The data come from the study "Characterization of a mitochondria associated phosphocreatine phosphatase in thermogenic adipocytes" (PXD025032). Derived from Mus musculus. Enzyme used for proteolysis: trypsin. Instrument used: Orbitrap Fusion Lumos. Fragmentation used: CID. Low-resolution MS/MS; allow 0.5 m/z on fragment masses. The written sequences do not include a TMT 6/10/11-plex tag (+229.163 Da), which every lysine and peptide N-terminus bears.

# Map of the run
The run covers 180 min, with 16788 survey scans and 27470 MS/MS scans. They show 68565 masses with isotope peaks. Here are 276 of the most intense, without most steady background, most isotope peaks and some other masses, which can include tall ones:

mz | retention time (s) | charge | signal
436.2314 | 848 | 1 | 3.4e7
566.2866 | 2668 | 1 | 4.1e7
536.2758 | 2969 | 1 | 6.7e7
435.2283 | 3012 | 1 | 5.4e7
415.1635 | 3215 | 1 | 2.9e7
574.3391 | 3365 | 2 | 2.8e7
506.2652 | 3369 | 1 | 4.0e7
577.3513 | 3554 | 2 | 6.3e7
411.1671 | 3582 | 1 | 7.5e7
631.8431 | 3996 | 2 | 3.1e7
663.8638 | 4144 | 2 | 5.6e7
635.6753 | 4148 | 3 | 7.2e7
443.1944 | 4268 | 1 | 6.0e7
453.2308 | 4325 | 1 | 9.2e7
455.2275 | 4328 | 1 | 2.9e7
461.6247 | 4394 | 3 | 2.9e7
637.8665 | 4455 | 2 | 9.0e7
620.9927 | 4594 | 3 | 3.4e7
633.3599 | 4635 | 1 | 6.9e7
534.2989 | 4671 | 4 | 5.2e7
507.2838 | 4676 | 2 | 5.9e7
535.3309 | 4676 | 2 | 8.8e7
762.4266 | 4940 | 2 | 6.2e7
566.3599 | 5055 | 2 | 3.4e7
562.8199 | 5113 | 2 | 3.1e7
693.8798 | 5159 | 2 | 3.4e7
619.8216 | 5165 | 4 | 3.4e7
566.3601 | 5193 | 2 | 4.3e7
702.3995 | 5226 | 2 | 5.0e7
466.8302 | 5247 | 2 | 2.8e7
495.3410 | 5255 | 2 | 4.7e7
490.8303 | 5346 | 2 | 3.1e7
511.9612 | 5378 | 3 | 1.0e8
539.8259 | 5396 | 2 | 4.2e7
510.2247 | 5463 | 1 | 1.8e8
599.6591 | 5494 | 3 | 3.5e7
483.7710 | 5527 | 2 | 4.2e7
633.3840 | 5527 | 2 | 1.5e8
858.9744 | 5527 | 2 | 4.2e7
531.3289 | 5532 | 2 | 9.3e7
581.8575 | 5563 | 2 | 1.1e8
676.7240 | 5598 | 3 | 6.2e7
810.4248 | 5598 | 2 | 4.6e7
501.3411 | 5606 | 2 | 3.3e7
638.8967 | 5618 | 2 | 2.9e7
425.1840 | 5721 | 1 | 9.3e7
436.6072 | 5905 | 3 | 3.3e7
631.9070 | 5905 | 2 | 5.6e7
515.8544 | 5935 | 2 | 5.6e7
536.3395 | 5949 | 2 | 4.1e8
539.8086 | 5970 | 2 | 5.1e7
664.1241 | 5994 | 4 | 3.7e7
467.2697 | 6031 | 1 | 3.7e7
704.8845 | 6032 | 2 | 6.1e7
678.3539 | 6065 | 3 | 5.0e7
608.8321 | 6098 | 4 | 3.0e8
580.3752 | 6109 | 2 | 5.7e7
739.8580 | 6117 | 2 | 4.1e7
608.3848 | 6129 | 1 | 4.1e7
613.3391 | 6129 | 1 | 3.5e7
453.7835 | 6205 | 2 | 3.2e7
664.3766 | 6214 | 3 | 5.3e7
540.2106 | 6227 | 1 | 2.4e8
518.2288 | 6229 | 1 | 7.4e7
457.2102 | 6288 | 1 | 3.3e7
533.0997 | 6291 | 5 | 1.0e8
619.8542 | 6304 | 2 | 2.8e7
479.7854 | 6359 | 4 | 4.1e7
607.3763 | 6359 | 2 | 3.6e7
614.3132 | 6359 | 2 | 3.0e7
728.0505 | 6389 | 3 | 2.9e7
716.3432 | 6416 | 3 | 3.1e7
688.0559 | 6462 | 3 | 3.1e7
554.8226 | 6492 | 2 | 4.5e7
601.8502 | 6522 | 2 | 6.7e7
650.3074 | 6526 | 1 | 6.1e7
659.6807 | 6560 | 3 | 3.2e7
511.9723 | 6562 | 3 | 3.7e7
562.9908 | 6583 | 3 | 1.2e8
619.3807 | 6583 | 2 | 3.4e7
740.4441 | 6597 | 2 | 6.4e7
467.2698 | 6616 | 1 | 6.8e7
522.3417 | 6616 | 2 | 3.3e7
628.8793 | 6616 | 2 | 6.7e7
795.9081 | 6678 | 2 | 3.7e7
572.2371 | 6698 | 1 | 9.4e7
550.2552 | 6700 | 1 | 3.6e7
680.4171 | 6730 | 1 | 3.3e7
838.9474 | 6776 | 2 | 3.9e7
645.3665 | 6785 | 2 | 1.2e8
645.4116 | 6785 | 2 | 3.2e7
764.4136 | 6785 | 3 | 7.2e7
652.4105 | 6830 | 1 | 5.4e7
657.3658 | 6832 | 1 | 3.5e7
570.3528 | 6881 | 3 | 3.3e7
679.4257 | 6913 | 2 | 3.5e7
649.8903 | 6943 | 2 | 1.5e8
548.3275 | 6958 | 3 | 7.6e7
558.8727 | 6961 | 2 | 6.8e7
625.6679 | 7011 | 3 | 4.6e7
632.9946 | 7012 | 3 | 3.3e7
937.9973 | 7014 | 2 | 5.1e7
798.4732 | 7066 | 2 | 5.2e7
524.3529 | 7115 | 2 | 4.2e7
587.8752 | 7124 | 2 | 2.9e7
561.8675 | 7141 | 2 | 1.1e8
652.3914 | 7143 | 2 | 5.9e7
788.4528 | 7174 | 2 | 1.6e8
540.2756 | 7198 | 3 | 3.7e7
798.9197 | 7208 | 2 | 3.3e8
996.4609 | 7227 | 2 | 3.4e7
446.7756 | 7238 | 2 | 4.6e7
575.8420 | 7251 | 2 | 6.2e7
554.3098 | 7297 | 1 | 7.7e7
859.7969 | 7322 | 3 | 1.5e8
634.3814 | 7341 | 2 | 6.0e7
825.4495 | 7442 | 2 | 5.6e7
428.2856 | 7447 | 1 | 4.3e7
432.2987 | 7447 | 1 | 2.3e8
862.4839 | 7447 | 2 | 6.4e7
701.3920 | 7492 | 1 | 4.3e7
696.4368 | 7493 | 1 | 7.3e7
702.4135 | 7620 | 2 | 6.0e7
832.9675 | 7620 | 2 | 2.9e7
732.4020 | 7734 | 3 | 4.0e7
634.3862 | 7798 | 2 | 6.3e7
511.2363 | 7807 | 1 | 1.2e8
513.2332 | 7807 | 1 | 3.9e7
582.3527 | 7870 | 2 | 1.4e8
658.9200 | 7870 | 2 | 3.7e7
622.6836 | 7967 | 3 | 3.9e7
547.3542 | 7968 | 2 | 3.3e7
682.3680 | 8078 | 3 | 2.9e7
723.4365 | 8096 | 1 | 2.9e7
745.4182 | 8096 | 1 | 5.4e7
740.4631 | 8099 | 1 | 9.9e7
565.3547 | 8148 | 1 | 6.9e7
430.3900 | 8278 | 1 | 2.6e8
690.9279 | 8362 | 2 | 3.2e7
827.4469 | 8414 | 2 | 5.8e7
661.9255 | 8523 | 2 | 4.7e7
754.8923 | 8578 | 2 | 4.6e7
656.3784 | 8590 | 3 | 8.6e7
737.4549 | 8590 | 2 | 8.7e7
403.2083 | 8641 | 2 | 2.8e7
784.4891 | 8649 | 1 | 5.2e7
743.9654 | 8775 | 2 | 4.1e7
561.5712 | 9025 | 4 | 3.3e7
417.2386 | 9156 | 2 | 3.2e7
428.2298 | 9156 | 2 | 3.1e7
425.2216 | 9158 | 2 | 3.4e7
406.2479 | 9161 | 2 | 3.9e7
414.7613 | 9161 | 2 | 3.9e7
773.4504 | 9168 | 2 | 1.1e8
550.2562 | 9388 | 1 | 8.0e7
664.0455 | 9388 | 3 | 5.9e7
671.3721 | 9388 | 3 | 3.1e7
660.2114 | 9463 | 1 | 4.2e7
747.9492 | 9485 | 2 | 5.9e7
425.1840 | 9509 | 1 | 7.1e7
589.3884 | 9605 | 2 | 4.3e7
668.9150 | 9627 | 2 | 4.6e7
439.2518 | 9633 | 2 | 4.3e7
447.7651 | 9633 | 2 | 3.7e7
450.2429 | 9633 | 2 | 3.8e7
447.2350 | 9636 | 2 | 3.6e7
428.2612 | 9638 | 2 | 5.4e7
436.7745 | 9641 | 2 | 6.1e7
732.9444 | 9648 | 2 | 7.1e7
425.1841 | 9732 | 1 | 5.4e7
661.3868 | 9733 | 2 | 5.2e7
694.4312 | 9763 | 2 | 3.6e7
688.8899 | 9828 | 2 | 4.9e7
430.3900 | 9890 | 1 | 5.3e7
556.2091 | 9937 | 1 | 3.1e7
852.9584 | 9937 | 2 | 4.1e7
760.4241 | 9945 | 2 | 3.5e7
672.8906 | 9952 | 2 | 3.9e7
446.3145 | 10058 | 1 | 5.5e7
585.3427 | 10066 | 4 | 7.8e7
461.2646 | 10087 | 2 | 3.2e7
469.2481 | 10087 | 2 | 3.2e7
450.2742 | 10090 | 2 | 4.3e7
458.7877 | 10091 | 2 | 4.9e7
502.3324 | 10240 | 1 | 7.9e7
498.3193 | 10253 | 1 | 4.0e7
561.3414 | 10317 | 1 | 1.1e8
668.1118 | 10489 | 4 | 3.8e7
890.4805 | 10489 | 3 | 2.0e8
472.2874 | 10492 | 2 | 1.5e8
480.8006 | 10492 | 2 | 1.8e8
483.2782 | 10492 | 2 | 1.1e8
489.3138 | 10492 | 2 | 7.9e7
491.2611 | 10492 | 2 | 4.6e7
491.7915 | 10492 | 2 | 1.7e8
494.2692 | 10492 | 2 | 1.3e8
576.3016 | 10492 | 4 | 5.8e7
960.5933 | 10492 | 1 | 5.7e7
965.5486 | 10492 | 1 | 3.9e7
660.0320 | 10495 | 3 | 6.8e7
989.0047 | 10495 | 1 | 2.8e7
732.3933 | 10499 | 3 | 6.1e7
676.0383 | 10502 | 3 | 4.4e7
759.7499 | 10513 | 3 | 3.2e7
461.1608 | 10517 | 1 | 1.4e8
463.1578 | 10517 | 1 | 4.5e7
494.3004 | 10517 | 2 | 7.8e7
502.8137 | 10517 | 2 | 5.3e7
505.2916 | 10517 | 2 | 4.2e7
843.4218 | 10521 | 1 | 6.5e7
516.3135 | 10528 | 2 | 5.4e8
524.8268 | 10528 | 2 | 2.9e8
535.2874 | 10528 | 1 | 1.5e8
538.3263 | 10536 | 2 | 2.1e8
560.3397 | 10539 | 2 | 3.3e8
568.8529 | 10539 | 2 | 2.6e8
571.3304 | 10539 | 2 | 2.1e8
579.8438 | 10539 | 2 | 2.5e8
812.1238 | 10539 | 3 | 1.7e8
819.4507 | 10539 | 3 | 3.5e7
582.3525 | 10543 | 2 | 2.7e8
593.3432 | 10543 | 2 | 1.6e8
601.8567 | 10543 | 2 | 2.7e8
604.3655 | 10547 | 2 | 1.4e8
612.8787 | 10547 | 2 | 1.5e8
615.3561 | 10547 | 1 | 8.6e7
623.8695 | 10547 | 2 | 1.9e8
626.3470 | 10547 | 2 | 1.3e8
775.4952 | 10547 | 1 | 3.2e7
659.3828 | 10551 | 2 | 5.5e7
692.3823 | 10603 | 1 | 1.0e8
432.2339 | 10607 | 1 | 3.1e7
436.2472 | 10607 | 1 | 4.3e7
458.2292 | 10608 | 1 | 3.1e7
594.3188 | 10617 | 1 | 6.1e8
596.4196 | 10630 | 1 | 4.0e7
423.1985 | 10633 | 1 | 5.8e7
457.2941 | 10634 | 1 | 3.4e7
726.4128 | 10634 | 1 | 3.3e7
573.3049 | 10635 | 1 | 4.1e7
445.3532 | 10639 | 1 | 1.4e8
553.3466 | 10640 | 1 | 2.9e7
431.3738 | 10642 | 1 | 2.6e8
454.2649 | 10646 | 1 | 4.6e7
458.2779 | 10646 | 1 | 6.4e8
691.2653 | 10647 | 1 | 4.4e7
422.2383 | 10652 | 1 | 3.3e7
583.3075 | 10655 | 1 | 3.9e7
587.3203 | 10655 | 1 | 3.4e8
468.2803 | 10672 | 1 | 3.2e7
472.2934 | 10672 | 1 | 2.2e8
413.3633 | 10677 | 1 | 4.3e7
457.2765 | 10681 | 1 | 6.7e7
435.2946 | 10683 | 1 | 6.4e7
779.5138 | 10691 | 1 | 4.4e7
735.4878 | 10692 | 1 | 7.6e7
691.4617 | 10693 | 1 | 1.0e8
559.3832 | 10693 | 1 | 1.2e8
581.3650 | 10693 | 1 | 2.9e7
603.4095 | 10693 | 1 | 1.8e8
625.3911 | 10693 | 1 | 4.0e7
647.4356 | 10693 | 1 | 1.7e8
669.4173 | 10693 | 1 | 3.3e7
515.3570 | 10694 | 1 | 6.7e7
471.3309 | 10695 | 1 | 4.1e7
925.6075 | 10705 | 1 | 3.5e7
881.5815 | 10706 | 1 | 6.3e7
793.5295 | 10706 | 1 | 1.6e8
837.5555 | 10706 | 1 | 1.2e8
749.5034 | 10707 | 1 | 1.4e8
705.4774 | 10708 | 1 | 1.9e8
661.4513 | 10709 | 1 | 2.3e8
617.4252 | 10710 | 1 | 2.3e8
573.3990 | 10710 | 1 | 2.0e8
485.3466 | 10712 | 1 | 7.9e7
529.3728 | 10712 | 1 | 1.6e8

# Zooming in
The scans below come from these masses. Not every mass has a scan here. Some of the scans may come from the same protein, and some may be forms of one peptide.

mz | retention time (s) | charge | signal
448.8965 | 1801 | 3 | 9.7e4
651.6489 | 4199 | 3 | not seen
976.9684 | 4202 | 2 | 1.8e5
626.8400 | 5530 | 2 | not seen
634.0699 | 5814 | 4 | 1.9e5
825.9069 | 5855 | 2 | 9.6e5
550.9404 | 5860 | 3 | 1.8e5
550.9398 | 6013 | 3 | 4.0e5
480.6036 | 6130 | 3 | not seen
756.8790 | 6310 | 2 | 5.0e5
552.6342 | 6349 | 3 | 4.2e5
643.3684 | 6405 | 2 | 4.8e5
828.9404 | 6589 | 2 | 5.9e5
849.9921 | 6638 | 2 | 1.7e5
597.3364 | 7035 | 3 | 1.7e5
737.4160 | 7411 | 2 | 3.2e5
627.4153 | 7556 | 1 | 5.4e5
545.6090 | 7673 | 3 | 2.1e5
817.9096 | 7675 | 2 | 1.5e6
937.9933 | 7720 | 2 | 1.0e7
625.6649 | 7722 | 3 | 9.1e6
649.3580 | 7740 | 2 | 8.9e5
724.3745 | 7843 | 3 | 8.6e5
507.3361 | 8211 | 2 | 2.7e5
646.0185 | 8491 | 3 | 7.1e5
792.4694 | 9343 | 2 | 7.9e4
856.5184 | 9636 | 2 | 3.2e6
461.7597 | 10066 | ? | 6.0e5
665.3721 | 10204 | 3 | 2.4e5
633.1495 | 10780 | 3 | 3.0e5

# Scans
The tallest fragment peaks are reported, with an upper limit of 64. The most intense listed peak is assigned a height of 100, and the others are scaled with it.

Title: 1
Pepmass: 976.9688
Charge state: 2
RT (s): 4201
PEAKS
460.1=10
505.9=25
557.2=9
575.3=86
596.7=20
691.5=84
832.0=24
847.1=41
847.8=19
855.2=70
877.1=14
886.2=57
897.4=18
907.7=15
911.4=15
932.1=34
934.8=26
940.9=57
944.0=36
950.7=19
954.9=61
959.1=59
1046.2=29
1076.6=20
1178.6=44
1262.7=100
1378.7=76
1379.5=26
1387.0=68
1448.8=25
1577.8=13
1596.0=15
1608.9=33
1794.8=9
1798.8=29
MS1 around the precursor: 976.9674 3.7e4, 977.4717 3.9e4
Labelled peaks:
y4: 691.5
y6 +TD: 907.7
y9 +TGL: 1178.6
y11 +AE: 1378.7
y13 +DD: 1608.9
b2 +DD: 460.1
b3 +D: 575.3
b10: 1262.7
b12 +GE: 1448.8
b13 +E: 1577.8
b3-H2O: 557.2
Assignment: DDDAETGLTDGEEK (prob. 0.99)
Source protein: Synaptotagmin-1 (Syt1, P46096)

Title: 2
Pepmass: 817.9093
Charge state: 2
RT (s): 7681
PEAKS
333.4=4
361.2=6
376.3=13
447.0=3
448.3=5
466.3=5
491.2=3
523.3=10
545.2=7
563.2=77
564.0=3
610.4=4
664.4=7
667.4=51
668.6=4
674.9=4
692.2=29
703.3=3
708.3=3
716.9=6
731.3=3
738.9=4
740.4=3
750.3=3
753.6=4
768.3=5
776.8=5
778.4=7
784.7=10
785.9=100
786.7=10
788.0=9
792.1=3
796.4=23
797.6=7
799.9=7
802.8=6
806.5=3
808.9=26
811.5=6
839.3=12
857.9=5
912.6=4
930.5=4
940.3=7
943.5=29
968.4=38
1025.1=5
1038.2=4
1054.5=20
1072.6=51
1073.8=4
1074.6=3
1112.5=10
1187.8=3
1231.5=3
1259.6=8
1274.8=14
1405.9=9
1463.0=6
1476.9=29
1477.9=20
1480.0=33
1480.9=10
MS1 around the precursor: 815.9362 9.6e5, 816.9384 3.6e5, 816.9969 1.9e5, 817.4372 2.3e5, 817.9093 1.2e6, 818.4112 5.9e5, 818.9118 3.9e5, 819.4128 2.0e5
Labelled peaks:
y1 +K: 376.3
y2 +F: 523.3
y3 +S: 610.4
y4 +G: 667.4
y5 +E: 796.4
y6 +F: 943.5
y7 +E: 1072.6
y9 +SD: 1274.8
b1 +M: 361.2
b2 +S: 448.3
b3 +D: 563.2
b4 +E: 692.2
b5 +F: 839.3
b6 +E: 968.4
b8 +GS: 1112.5
b9 +F: 1259.6
y5-H2O: 778.4
y7-H2O: 1054.5
b3-H2O: 545.2
a4: 664.4
precursor-H2O^2: 808.9
y4+i: 668.6
y7+i: 1073.8
Assignment: MSDEFEGSFK (prob. 0.99)
Source protein: Bcl2-associated agonist of cell death (Bad, Q61337)

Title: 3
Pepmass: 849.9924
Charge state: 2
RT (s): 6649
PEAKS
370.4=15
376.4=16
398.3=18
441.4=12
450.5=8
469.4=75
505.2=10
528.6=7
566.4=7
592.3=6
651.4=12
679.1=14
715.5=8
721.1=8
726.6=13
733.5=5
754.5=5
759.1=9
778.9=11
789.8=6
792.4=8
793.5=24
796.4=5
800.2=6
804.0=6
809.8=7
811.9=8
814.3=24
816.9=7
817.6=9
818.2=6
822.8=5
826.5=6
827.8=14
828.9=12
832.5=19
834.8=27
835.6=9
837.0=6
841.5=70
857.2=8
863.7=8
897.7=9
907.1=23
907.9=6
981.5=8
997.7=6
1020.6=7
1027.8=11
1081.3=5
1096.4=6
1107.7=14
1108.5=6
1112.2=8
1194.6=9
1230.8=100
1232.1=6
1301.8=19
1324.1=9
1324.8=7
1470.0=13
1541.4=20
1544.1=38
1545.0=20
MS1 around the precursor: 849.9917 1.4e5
Labelled peaks:
y1 +K: 376.4
y3 +SE: 592.3
y5 +SN: 793.5
y7 +LN: 1020.6
y9 +PL: 1230.8
y10 +A: 1301.8
b2 +PA: 398.3
b3 +A: 469.4
b4 +P: 566.4
b9: 1107.7
b10 +S: 1194.6
a2: 370.4
a3: 441.4
y10^2 or a5: 651.4
b9+i: 1108.5
Assignment: PAAPLLNSNSEK (prob. 0.99)
Source protein: Platelet endothelial cell adhesion molecule (Pecam1, Q08481)

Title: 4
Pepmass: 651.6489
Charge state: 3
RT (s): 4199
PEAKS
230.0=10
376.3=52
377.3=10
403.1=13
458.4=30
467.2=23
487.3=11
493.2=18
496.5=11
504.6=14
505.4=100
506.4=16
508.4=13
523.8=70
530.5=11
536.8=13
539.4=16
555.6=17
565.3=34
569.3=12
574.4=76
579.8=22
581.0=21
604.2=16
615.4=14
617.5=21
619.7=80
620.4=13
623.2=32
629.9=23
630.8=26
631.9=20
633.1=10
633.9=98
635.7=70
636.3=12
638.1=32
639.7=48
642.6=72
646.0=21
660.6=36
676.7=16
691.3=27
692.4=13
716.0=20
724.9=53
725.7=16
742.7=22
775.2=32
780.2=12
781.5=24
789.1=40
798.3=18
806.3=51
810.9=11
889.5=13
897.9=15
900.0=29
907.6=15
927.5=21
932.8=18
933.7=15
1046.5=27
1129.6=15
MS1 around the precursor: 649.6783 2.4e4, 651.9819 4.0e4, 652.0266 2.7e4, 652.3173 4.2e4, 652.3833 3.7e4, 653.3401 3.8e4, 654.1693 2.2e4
Labelled peaks:
y1 +K: 376.3
y2 +E: 505.4
y4 +GE: 691.3
y5 +D: 806.3
y6 +T: 907.6
y8^2 +GL: 539.4
b5: 775.2
b7^2 +TG: 467.2
b8 +L: 1046.5
b8^2: 523.8
b9^2 +T: 574.4
b11^2 +DG: 660.6
b12^2 +E: 724.9
b13^2 +E: 789.1
y2-H2O: 487.3
b9-H2O^2: 565.3
y1+i: 377.3
y2+i: 506.4
y4+i: 692.4
Assignment: DDDAETGLTDGEEK (prob. 0.99)
Source protein: Synaptotagmin-1 (Syt1, P46096)

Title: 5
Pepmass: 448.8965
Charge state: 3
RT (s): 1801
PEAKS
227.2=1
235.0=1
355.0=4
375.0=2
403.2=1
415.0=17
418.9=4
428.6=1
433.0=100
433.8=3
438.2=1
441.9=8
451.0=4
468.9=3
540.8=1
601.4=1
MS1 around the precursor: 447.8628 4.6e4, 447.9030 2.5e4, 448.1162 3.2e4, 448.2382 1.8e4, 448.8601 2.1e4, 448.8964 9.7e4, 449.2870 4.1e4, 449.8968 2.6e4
Labelled peaks: no ion series assigned
Assignment: no peptide assigned

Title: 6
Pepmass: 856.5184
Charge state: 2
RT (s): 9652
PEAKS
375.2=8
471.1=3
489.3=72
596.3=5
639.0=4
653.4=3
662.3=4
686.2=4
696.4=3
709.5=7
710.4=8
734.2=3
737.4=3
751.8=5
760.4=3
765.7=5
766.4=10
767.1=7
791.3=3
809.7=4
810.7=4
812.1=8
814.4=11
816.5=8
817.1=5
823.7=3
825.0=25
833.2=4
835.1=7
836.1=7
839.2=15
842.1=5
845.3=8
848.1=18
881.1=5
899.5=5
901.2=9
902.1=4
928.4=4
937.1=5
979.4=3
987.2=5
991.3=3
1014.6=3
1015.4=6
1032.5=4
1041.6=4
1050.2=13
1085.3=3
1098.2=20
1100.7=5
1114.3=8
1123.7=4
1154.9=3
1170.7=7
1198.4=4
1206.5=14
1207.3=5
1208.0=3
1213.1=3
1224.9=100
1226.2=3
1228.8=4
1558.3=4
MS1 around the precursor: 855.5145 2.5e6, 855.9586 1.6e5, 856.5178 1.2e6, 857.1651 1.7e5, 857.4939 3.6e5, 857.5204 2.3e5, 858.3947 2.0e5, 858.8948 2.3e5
Labelled peaks: no ion series assigned
Assignment: unknown

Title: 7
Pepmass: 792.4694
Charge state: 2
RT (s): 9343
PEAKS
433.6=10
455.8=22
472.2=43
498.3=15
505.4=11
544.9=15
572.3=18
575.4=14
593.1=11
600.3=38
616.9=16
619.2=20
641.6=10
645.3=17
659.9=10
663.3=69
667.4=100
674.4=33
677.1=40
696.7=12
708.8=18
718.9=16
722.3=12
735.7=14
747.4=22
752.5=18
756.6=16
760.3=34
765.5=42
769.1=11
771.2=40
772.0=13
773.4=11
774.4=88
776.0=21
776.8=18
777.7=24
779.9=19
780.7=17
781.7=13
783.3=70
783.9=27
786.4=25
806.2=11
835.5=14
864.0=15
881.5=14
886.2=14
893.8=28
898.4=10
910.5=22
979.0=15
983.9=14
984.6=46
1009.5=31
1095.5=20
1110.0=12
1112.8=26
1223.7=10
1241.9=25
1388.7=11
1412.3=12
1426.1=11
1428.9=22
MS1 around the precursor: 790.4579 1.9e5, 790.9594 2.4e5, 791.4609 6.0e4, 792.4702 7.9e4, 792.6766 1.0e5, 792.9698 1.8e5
Labelled peaks:
y5: 575.4
y6 +V: 674.4
y7 +V: 773.4
y9 +PN: 984.6
y10 +Q: 1112.8
y11 +E: 1241.9
b2 +LE: 472.2
b3 +Q: 600.3
b6 +PNV: 910.5
b7 +V: 1009.5
y11-H2O: 1223.7
a3: 572.3
precursor-H2O^2: 783.3
Assignment: LEQPNVVISLSR (prob. 0.99)
Source protein: H-2 class II histocompatibility antigen, A beta chain (H2-Ab1, P14483) (or a close relative)

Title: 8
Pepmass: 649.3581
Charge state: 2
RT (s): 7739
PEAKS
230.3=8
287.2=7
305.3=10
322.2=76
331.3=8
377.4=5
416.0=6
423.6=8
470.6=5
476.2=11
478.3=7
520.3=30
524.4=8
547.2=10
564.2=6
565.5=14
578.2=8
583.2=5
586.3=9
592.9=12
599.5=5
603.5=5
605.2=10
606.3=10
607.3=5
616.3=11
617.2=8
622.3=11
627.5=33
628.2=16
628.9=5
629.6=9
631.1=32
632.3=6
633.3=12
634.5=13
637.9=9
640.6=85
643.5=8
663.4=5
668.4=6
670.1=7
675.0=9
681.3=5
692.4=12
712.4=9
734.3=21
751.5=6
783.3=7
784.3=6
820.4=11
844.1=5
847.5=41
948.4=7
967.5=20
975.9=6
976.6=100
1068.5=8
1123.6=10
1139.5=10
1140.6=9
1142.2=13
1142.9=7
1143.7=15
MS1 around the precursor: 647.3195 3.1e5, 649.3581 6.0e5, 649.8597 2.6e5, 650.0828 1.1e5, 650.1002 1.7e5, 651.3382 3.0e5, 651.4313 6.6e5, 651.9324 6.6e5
Labelled peaks:
y2 +FR: 322.2
y4 +LE: 564.2
y6 +GA: 692.4
y7 +Q: 820.4
y8 +F: 967.5
b1 +T: 331.3
b2 +F: 478.3
b3 +Q: 606.3
b4 +G: 663.4
b5 +A: 734.3
b6 +L: 847.5
b7 +E: 976.6
b8 +F: 1123.6
a3: 578.2
precursor-H2O^2: 640.6
b3+i: 607.3
Assignment: TFQGALEFR (prob. 0.99)
Source protein: ATP-binding cassette sub-family B member 10, mitochondrial (Abcb10, Q9JI39)

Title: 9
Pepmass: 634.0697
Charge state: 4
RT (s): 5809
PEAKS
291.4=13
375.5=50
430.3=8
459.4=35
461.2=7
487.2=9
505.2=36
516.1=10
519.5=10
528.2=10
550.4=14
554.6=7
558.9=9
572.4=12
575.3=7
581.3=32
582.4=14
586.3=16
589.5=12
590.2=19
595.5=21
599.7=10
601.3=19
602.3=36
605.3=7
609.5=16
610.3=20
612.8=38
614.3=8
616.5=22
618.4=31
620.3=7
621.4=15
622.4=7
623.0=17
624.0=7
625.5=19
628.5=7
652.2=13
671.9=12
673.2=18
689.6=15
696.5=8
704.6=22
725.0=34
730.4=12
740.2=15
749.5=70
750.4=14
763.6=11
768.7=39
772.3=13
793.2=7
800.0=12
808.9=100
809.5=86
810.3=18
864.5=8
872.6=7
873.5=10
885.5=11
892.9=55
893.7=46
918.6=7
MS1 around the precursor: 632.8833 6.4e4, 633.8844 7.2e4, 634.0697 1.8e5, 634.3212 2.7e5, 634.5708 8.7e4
Labelled peaks: no ion series assigned
Assignment: unidentified

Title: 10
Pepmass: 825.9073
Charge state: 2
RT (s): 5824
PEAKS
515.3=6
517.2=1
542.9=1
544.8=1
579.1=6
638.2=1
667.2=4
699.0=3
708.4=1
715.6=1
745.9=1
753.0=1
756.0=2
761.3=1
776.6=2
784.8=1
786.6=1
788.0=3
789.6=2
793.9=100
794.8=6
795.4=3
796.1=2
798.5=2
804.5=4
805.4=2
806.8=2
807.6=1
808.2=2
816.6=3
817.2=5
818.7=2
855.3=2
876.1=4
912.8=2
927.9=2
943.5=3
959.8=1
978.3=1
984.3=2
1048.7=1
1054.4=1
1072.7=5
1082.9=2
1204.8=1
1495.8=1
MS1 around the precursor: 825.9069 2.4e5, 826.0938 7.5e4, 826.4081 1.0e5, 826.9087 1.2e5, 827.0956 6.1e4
Relative to scan 2, this peptide measures about 16.00 Da heavier. Recurring here: that scan's y4 and y6. Shifted by that mass: scan 2's b3 to 579.1, b6 to 984.3.
Labelled peaks:
y4: 667.2
y6 +FE: 943.5
b3 +M(ox)SD: 579.1
b6 +EFE: 984.3
Assignment: M(ox)SDEFEGSFK (prob. 0.90)
Source protein: Bcl2-associated agonist of cell death (Bad, Q61337)

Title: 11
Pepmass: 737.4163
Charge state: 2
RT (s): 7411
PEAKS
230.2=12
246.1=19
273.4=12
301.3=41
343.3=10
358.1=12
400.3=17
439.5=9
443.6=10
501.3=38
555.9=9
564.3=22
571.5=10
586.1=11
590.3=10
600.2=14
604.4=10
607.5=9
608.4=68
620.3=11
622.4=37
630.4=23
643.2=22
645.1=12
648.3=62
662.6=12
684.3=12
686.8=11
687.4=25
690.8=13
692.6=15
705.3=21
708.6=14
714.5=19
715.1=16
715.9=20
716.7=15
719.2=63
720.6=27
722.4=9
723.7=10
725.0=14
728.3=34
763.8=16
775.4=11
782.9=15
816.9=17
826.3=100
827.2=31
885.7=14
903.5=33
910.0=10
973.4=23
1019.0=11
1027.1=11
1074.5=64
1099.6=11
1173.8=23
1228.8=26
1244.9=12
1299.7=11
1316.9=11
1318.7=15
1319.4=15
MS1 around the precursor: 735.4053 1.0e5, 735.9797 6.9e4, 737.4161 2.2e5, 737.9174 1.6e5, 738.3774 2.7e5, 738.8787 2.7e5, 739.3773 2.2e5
Labelled peaks:
y2 +AR: 246.1
y5 +PVE: 571.5
y8 +PAS: 826.3
y9 +F: 973.4
y10 +T: 1074.5
y11 +V: 1173.8
b1 +A: 301.3
b2 +V: 400.3
b3 +T: 501.3
b4 +F: 648.3
b7 +PAS: 903.5
b9 +PV: 1099.6
b10 +E: 1228.8
b11 +A: 1299.7
y3-NH3: 358.1
b4-H2O: 630.4
a1: 273.4
a4: 620.3
precursor-H2O^2: 728.3
y8+i: 827.2
Assignment: AVTFPASPVEAR (prob. 0.99)
Source protein: Beta-3 adrenergic receptor (Adrb3, P25962)

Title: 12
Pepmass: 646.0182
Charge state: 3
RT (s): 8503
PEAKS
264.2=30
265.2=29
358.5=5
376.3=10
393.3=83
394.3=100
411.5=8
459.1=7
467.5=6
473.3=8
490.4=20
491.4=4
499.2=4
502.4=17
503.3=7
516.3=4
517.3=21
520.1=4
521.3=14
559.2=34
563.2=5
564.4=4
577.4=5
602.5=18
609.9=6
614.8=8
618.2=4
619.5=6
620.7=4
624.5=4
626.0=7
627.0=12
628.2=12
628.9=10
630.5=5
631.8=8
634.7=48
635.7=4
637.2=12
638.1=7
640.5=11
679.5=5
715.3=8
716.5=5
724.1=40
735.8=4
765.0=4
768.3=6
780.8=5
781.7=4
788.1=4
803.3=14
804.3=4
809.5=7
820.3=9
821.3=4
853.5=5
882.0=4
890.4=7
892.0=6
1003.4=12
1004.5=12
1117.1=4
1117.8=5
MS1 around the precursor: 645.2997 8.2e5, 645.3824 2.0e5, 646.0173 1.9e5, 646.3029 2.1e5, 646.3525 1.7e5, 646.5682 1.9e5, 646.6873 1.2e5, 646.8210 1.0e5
Labelled peaks:
y1 +K: 376.3
y2 +N: 490.4
y3 +E: 619.5
y5 +SN: 820.3
y6^2 +I: 467.5
b3 +IGY: 563.2
b6 +PDD: 890.4
b7 +I: 1003.4
b7^2: 502.4
b8^2 +I: 559.2
b9^2 +S: 602.5
b11^2 +NE: 724.1
b12^2 +N: 780.8
y2-NH3: 473.3
y5-NH3: 803.3
y2+i: 491.4
y5-NH3+i: 804.3
y5+i: 821.3
Assignment: IGYPDDIISNENK (prob. 0.90) or MEEISLANLDTNK (prob. 0.05)
Source protein: Neprilysin (Mme, Q61391)

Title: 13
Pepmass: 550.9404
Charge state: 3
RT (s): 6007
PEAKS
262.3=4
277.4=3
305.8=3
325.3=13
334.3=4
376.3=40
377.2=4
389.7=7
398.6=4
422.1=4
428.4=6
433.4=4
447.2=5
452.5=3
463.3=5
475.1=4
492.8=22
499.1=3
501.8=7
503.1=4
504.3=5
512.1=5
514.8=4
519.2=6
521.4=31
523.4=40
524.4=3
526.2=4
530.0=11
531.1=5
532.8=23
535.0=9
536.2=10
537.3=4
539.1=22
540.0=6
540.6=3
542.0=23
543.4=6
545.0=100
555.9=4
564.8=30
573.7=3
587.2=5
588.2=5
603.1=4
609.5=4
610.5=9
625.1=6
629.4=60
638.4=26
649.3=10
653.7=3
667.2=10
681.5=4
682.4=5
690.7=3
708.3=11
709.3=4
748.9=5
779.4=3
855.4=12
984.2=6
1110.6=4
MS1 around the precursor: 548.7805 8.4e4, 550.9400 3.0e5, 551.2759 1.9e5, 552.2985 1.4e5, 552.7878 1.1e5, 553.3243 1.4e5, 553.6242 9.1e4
Compared with scan 2, the neutral mass is about 16.00 Da heavier. The peaks in common include that scan's y1, y2, y3 and y4. Moved by the same mass: that scan's b4 to 708.3, b5 to 855.4.
Labelled peaks:
y1 +K: 376.3
y2 +F: 523.4
y3 +S: 610.5
y4 +G: 667.2
b4: 708.3
b5 +F: 855.4
b6^2 +E: 492.8
b7^2 +G: 521.4
b8^2 +S: 564.8
b9^2 +F: 638.4
y5-NH3: 779.4
b9-H2O^2: 629.4
precursor-H2O^3: 545.0
y2+i: 524.4
b4+i: 709.3
Assignment: M(ox)SDEFEGSFK (prob. 0.99)
Source protein: Bcl2-associated agonist of cell death (Bad, Q61337)

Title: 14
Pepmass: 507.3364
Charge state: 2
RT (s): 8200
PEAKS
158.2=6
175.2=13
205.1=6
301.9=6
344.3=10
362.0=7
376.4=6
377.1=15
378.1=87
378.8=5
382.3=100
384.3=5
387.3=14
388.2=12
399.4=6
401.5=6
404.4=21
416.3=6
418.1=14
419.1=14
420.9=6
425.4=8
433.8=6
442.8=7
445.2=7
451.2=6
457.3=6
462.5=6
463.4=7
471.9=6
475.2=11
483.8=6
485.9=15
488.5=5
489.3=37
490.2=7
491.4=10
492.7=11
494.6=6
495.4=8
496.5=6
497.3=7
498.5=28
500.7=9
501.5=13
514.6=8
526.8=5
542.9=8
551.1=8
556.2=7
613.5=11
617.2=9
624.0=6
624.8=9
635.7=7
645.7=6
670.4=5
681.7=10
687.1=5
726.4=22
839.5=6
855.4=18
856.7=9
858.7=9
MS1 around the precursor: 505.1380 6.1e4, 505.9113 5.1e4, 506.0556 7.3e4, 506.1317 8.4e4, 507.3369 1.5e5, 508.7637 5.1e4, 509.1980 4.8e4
Labelled peaks:
y1 +R: 175.2
y3 +VI: 387.3
y5 +LL: 613.5
y6 +G: 670.4
b1 +N: 344.3
b6: 839.5
y1-NH3: 158.2
b2-NH3: 384.3
b3-NH3: 497.3
precursor-H2O^2: 498.5
Assignment: NGLLVIR (prob. 0.95)
Source protein: Nucleoredoxin (Nxn, P97346)

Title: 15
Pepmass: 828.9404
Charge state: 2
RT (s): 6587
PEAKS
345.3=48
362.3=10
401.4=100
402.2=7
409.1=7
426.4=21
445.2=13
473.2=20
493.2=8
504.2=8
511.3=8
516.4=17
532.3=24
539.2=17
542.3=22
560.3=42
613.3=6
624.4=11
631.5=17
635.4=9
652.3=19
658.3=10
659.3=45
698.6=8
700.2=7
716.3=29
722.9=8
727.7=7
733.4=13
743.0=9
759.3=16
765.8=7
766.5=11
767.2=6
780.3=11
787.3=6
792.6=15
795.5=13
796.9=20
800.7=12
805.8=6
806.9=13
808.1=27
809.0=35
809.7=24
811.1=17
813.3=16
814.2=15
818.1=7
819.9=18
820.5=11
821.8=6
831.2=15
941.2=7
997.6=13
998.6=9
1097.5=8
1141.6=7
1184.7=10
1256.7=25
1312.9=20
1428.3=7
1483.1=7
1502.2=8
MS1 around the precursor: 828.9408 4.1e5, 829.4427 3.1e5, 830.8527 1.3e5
Labelled peaks:
y3 +LIR: 401.4
y4 +D: 516.4
y10: 1097.5
y11 +S: 1184.7
y12 +Q: 1312.9
b1 +N(deam): 345.3
b2 +Q: 473.2
b3 +S: 560.3
b4 +V: 659.3
b5 +G: 716.3
b6 +D: 831.2
b9 +PNV: 1141.6
b10 +D: 1256.7
b3-H2O: 542.3
b5-H2O: 698.6
b6-H2O: 813.3
a2: 445.2
a3: 532.3
a4: 631.5
precursor-H2O^2: 819.9
y3+i: 402.2
Assignment: N(deam)QSVGDPNVDLIR (prob. 0.98)
Source protein: Lysosome membrane protein 2 (Scarb2, O35114)

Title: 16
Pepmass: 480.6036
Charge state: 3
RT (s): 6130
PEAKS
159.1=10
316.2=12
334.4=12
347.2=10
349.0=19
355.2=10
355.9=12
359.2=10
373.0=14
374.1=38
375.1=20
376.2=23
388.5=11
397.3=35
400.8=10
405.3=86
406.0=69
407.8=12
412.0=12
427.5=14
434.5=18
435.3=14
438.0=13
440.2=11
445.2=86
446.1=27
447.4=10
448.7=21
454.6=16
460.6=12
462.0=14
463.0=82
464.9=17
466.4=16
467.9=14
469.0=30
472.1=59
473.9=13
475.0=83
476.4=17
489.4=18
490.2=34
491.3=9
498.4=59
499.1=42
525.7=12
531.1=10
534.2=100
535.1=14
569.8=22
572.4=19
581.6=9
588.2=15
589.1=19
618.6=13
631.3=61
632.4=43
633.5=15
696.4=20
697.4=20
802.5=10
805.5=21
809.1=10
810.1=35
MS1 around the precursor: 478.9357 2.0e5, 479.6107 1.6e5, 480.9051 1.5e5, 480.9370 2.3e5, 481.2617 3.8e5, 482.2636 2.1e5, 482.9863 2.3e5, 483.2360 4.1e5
Labelled peaks:
y3 +AQR: 374.1
y4 +A: 445.2
y5 +W: 631.3
y5^2: 316.2
y6^2 +L: 373.0
b5: 696.4
b5^2: 349.0
b6^2 +L: 405.3
b7^2 +W: 498.4
b8^2 +A: 534.2
immonium W: 159.1
y4+i: 446.1
Assignment: SAPPNLWAAQR (prob. 0.98)
Source protein: Bcl2-associated agonist of cell death (Bad, Q61337)

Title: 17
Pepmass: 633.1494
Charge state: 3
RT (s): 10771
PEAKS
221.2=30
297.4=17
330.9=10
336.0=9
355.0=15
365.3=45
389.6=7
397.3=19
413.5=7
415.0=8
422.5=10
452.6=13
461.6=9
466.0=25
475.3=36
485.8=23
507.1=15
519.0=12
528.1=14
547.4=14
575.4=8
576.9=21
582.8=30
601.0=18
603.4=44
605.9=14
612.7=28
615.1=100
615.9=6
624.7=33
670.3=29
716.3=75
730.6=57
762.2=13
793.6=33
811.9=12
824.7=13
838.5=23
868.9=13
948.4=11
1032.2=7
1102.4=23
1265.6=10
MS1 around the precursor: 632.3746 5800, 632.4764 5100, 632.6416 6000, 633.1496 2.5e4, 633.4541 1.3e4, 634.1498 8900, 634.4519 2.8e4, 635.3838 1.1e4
Labelled peaks: no ion series assigned
Assignment: unidentified

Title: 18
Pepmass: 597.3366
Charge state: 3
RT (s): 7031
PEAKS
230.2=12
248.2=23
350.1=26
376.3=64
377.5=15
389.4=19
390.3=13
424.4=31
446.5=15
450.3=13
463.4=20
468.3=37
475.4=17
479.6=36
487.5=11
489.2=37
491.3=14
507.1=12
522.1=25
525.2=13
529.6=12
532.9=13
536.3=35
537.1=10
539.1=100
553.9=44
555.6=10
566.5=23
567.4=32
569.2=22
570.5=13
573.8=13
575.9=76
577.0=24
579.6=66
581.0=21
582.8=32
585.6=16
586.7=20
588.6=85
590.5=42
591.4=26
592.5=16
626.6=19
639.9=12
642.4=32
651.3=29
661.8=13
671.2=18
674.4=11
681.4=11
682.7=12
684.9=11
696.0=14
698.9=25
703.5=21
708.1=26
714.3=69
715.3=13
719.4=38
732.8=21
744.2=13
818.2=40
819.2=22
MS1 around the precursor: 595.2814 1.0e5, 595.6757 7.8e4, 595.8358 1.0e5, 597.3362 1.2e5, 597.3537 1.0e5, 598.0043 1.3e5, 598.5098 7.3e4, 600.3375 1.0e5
Labelled peaks:
y1 +K: 376.3
y2 +L: 489.2
y3 +T: 590.5
y4 +E: 719.4
y7^2 +PM(ox)L: 539.1
b3 +HSL: 567.4
b4 +M(ox): 714.3
b6^2 +PM(ox): 479.6
b7^2 +L: 536.3
b9^2 +ET: 651.3
b10^2 +L: 708.1
y1+i: 377.5
b4+i: 715.3
Assignment: HSLM(ox)PM(ox)LETLK (prob. 0.60)
Source protein: Apolipoprotein A-I (Apoa1, Q00623), if the peptide is right

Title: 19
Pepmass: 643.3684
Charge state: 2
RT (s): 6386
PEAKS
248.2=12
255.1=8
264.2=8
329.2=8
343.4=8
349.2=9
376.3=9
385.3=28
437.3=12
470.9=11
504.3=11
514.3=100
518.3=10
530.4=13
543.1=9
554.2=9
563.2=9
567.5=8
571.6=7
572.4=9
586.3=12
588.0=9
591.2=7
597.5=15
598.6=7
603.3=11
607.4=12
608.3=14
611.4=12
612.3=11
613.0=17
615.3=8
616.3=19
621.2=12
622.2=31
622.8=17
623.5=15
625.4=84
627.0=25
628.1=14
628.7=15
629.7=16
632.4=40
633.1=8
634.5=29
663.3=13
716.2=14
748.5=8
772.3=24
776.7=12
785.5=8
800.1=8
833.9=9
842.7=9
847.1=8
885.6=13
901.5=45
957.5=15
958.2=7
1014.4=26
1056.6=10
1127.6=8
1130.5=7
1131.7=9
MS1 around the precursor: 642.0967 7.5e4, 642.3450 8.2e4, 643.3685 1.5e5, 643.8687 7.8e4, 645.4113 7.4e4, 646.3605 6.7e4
Labelled peaks:
y3 +LPR: 385.3
y4 +E: 514.3
y8: 957.5
b1 +V: 329.2
b3 +SN: 530.4
b5 +LE: 772.3
b6 +E: 901.5
b7 +L: 1014.4
y2-NH3: 255.1
b4-H2O: 625.4
a4: 615.3
precursor-H2O^2: 634.5
Assignment: VSNLEELPR (prob. 0.50)
Source protein: Ferroptosis suppressor protein 1 (Aifm2, Q8BUE4), if the peptide is right

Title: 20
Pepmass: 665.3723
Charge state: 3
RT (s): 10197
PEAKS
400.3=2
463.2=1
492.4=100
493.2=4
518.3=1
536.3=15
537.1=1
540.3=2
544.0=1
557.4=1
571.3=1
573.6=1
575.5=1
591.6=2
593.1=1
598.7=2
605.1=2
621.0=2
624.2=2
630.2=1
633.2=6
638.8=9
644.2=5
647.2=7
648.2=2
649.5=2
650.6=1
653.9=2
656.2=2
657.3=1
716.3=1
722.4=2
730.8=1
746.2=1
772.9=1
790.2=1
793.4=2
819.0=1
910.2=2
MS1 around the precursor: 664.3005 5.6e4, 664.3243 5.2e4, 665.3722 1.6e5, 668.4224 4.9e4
Labelled peaks: no ion series assigned
Assignment: no peptide assigned

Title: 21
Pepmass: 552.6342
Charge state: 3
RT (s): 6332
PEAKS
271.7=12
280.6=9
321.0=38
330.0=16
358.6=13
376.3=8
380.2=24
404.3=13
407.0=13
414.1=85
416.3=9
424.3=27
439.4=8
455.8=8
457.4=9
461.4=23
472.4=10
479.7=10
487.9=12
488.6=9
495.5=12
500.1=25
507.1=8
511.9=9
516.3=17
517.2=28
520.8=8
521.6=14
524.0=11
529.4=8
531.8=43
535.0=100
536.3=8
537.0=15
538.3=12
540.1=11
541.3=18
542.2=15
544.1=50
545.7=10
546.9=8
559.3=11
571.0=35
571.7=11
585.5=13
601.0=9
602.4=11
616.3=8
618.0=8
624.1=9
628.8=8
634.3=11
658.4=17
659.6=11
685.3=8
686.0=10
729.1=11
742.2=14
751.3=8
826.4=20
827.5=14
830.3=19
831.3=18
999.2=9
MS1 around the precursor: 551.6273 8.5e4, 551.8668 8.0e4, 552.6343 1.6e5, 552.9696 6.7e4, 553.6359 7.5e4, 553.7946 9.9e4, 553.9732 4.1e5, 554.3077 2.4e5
Labelled peaks:
y4: 516.3
y7 +PNV: 826.4
y7^2: 414.1
b3 +NQS: 559.3
b4 +V: 658.4
b6 +GD: 830.3
b9^2 +PNV: 571.0
b3-H2O: 541.3
Assignment: NQSVGDPNVDLIR (prob. 0.98)
Source protein: Lysosome membrane protein 2 (Scarb2, O35114)

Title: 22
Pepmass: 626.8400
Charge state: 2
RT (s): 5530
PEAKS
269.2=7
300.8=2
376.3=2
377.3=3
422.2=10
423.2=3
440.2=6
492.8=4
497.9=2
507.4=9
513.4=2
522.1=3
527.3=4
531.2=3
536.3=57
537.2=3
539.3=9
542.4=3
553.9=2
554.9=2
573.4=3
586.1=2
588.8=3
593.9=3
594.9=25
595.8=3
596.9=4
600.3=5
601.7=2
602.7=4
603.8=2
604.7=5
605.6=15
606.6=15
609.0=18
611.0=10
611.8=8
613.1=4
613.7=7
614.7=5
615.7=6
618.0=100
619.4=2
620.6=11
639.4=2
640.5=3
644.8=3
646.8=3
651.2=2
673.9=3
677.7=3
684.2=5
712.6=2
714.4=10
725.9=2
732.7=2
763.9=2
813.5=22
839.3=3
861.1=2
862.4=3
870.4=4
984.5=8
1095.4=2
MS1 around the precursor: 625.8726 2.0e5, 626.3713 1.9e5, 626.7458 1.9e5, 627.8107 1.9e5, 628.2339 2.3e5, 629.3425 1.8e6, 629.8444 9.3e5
Labelled peaks:
y2 +SY: 269.2
y4 +GN: 440.2
y5 +V: 539.3
y8 +QAT: 839.3
b3 +ALQ: 542.4
b5 +AT: 714.4
b6 +V: 813.5
b7 +G: 870.4
b8 +N: 984.5
y4-H2O: 422.2
precursor-H2O^2: 618.0
Assignment: ALQATVGNSY (prob. 0.99)
Source protein: Lysosome-associated membrane glycoprotein 1 (Lamp1, P11438)

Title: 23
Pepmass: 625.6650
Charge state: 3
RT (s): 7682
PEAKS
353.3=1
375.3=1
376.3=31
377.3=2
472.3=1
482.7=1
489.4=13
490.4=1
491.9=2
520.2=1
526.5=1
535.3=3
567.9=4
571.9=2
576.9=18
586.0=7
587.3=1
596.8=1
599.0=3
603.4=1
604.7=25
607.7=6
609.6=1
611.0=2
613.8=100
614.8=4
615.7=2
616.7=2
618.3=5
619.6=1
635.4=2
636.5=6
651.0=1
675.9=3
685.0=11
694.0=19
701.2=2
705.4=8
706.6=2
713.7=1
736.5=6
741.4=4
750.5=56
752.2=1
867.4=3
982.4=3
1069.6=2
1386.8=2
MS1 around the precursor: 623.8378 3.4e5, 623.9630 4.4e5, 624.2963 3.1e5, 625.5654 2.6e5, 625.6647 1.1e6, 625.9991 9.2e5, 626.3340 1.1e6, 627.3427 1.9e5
Labelled peaks:
y1 +K: 376.3
y2 +I: 489.4
y4 +TD: 705.4
b3 +EIY: 635.4
b4 +T: 736.5
b5 +M: 867.4
b6 +D: 982.4
b6^2: 491.9
b7 +S: 1069.6
b7^2: 535.3
b8^2 +T: 586.0
b9^2 +T: 636.5
b10^2 +D: 694.0
b11^2 +I: 750.5
b3-NH3: 618.3
b8-H2O^2: 576.9
b10-H2O^2: 685.0
b11-H2O^2: 741.4
y1+i: 377.3
y2+i: 490.4
y4+i: 706.6
Assignment: EIYTMDSTTDIK (prob. 0.99)
Source protein: Lysosome-associated membrane glycoprotein 1 (Lamp1, P11438)

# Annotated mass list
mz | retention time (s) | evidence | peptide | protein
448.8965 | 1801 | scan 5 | unknown | -
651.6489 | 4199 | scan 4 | DDDAETGLTDGEEK | Syt1
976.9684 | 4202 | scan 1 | DDDAETGLTDGEEK | Syt1
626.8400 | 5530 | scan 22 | ALQATVGNSY | Lamp1
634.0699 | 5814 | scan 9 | unknown | -
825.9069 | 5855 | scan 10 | M(ox)SDEFEGSFK | Bad
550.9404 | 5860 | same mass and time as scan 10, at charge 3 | M(ox)SDEFEGSFK | Bad
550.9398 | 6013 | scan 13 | M(ox)SDEFEGSFK | Bad
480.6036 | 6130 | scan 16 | SAPPNLWAAQR | Bad
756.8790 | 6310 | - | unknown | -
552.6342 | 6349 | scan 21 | NQSVGDPNVDLIR | Scarb2
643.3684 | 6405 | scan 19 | VSNLEELPR (uncertain) | Aifm2, if the peptide is right
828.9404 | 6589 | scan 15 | N(deam)QSVGDPNVDLIR | Scarb2
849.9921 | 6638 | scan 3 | PAAPLLNSNSEK | Pecam1
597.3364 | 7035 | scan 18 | HSLM(ox)PM(ox)LETLK (uncertain) | Apoa1, if the peptide is right
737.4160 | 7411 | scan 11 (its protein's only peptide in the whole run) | AVTFPASPVEAR | Adrb3 (rests on one peptide)
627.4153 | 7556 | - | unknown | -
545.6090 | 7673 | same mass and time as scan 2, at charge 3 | MSDEFEGSFK | Bad
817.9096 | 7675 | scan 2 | MSDEFEGSFK | Bad
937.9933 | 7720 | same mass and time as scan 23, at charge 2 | EIYTMDSTTDIK | Lamp1
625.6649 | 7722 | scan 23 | EIYTMDSTTDIK | Lamp1
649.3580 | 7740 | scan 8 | TFQGALEFR | Abcb10
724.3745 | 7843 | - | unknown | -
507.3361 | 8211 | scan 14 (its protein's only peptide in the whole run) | NGLLVIR | Nxn (rests on one peptide)
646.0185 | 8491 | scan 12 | IGYPDDIISNENK | Mme
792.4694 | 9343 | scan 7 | LEQPNVVISLSR | H2-Ab1 (or a close relative)
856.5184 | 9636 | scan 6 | unknown | -
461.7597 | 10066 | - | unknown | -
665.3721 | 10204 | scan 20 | unknown | -
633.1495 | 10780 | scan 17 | unknown | -

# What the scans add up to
- Scans 2, 10, 13 and 16: 2 peptides of Bcl2-associated agonist of cell death (Bad, Q61337). These scans cover residues 136-146 and 154-163 of its 204 residues.
- Scans 22 and 23: 2 peptides of Lysosome-associated membrane glycoprotein 1 (Lamp1, P11438). These scans cover residues 129-140 and 316-325 of its 406 residues.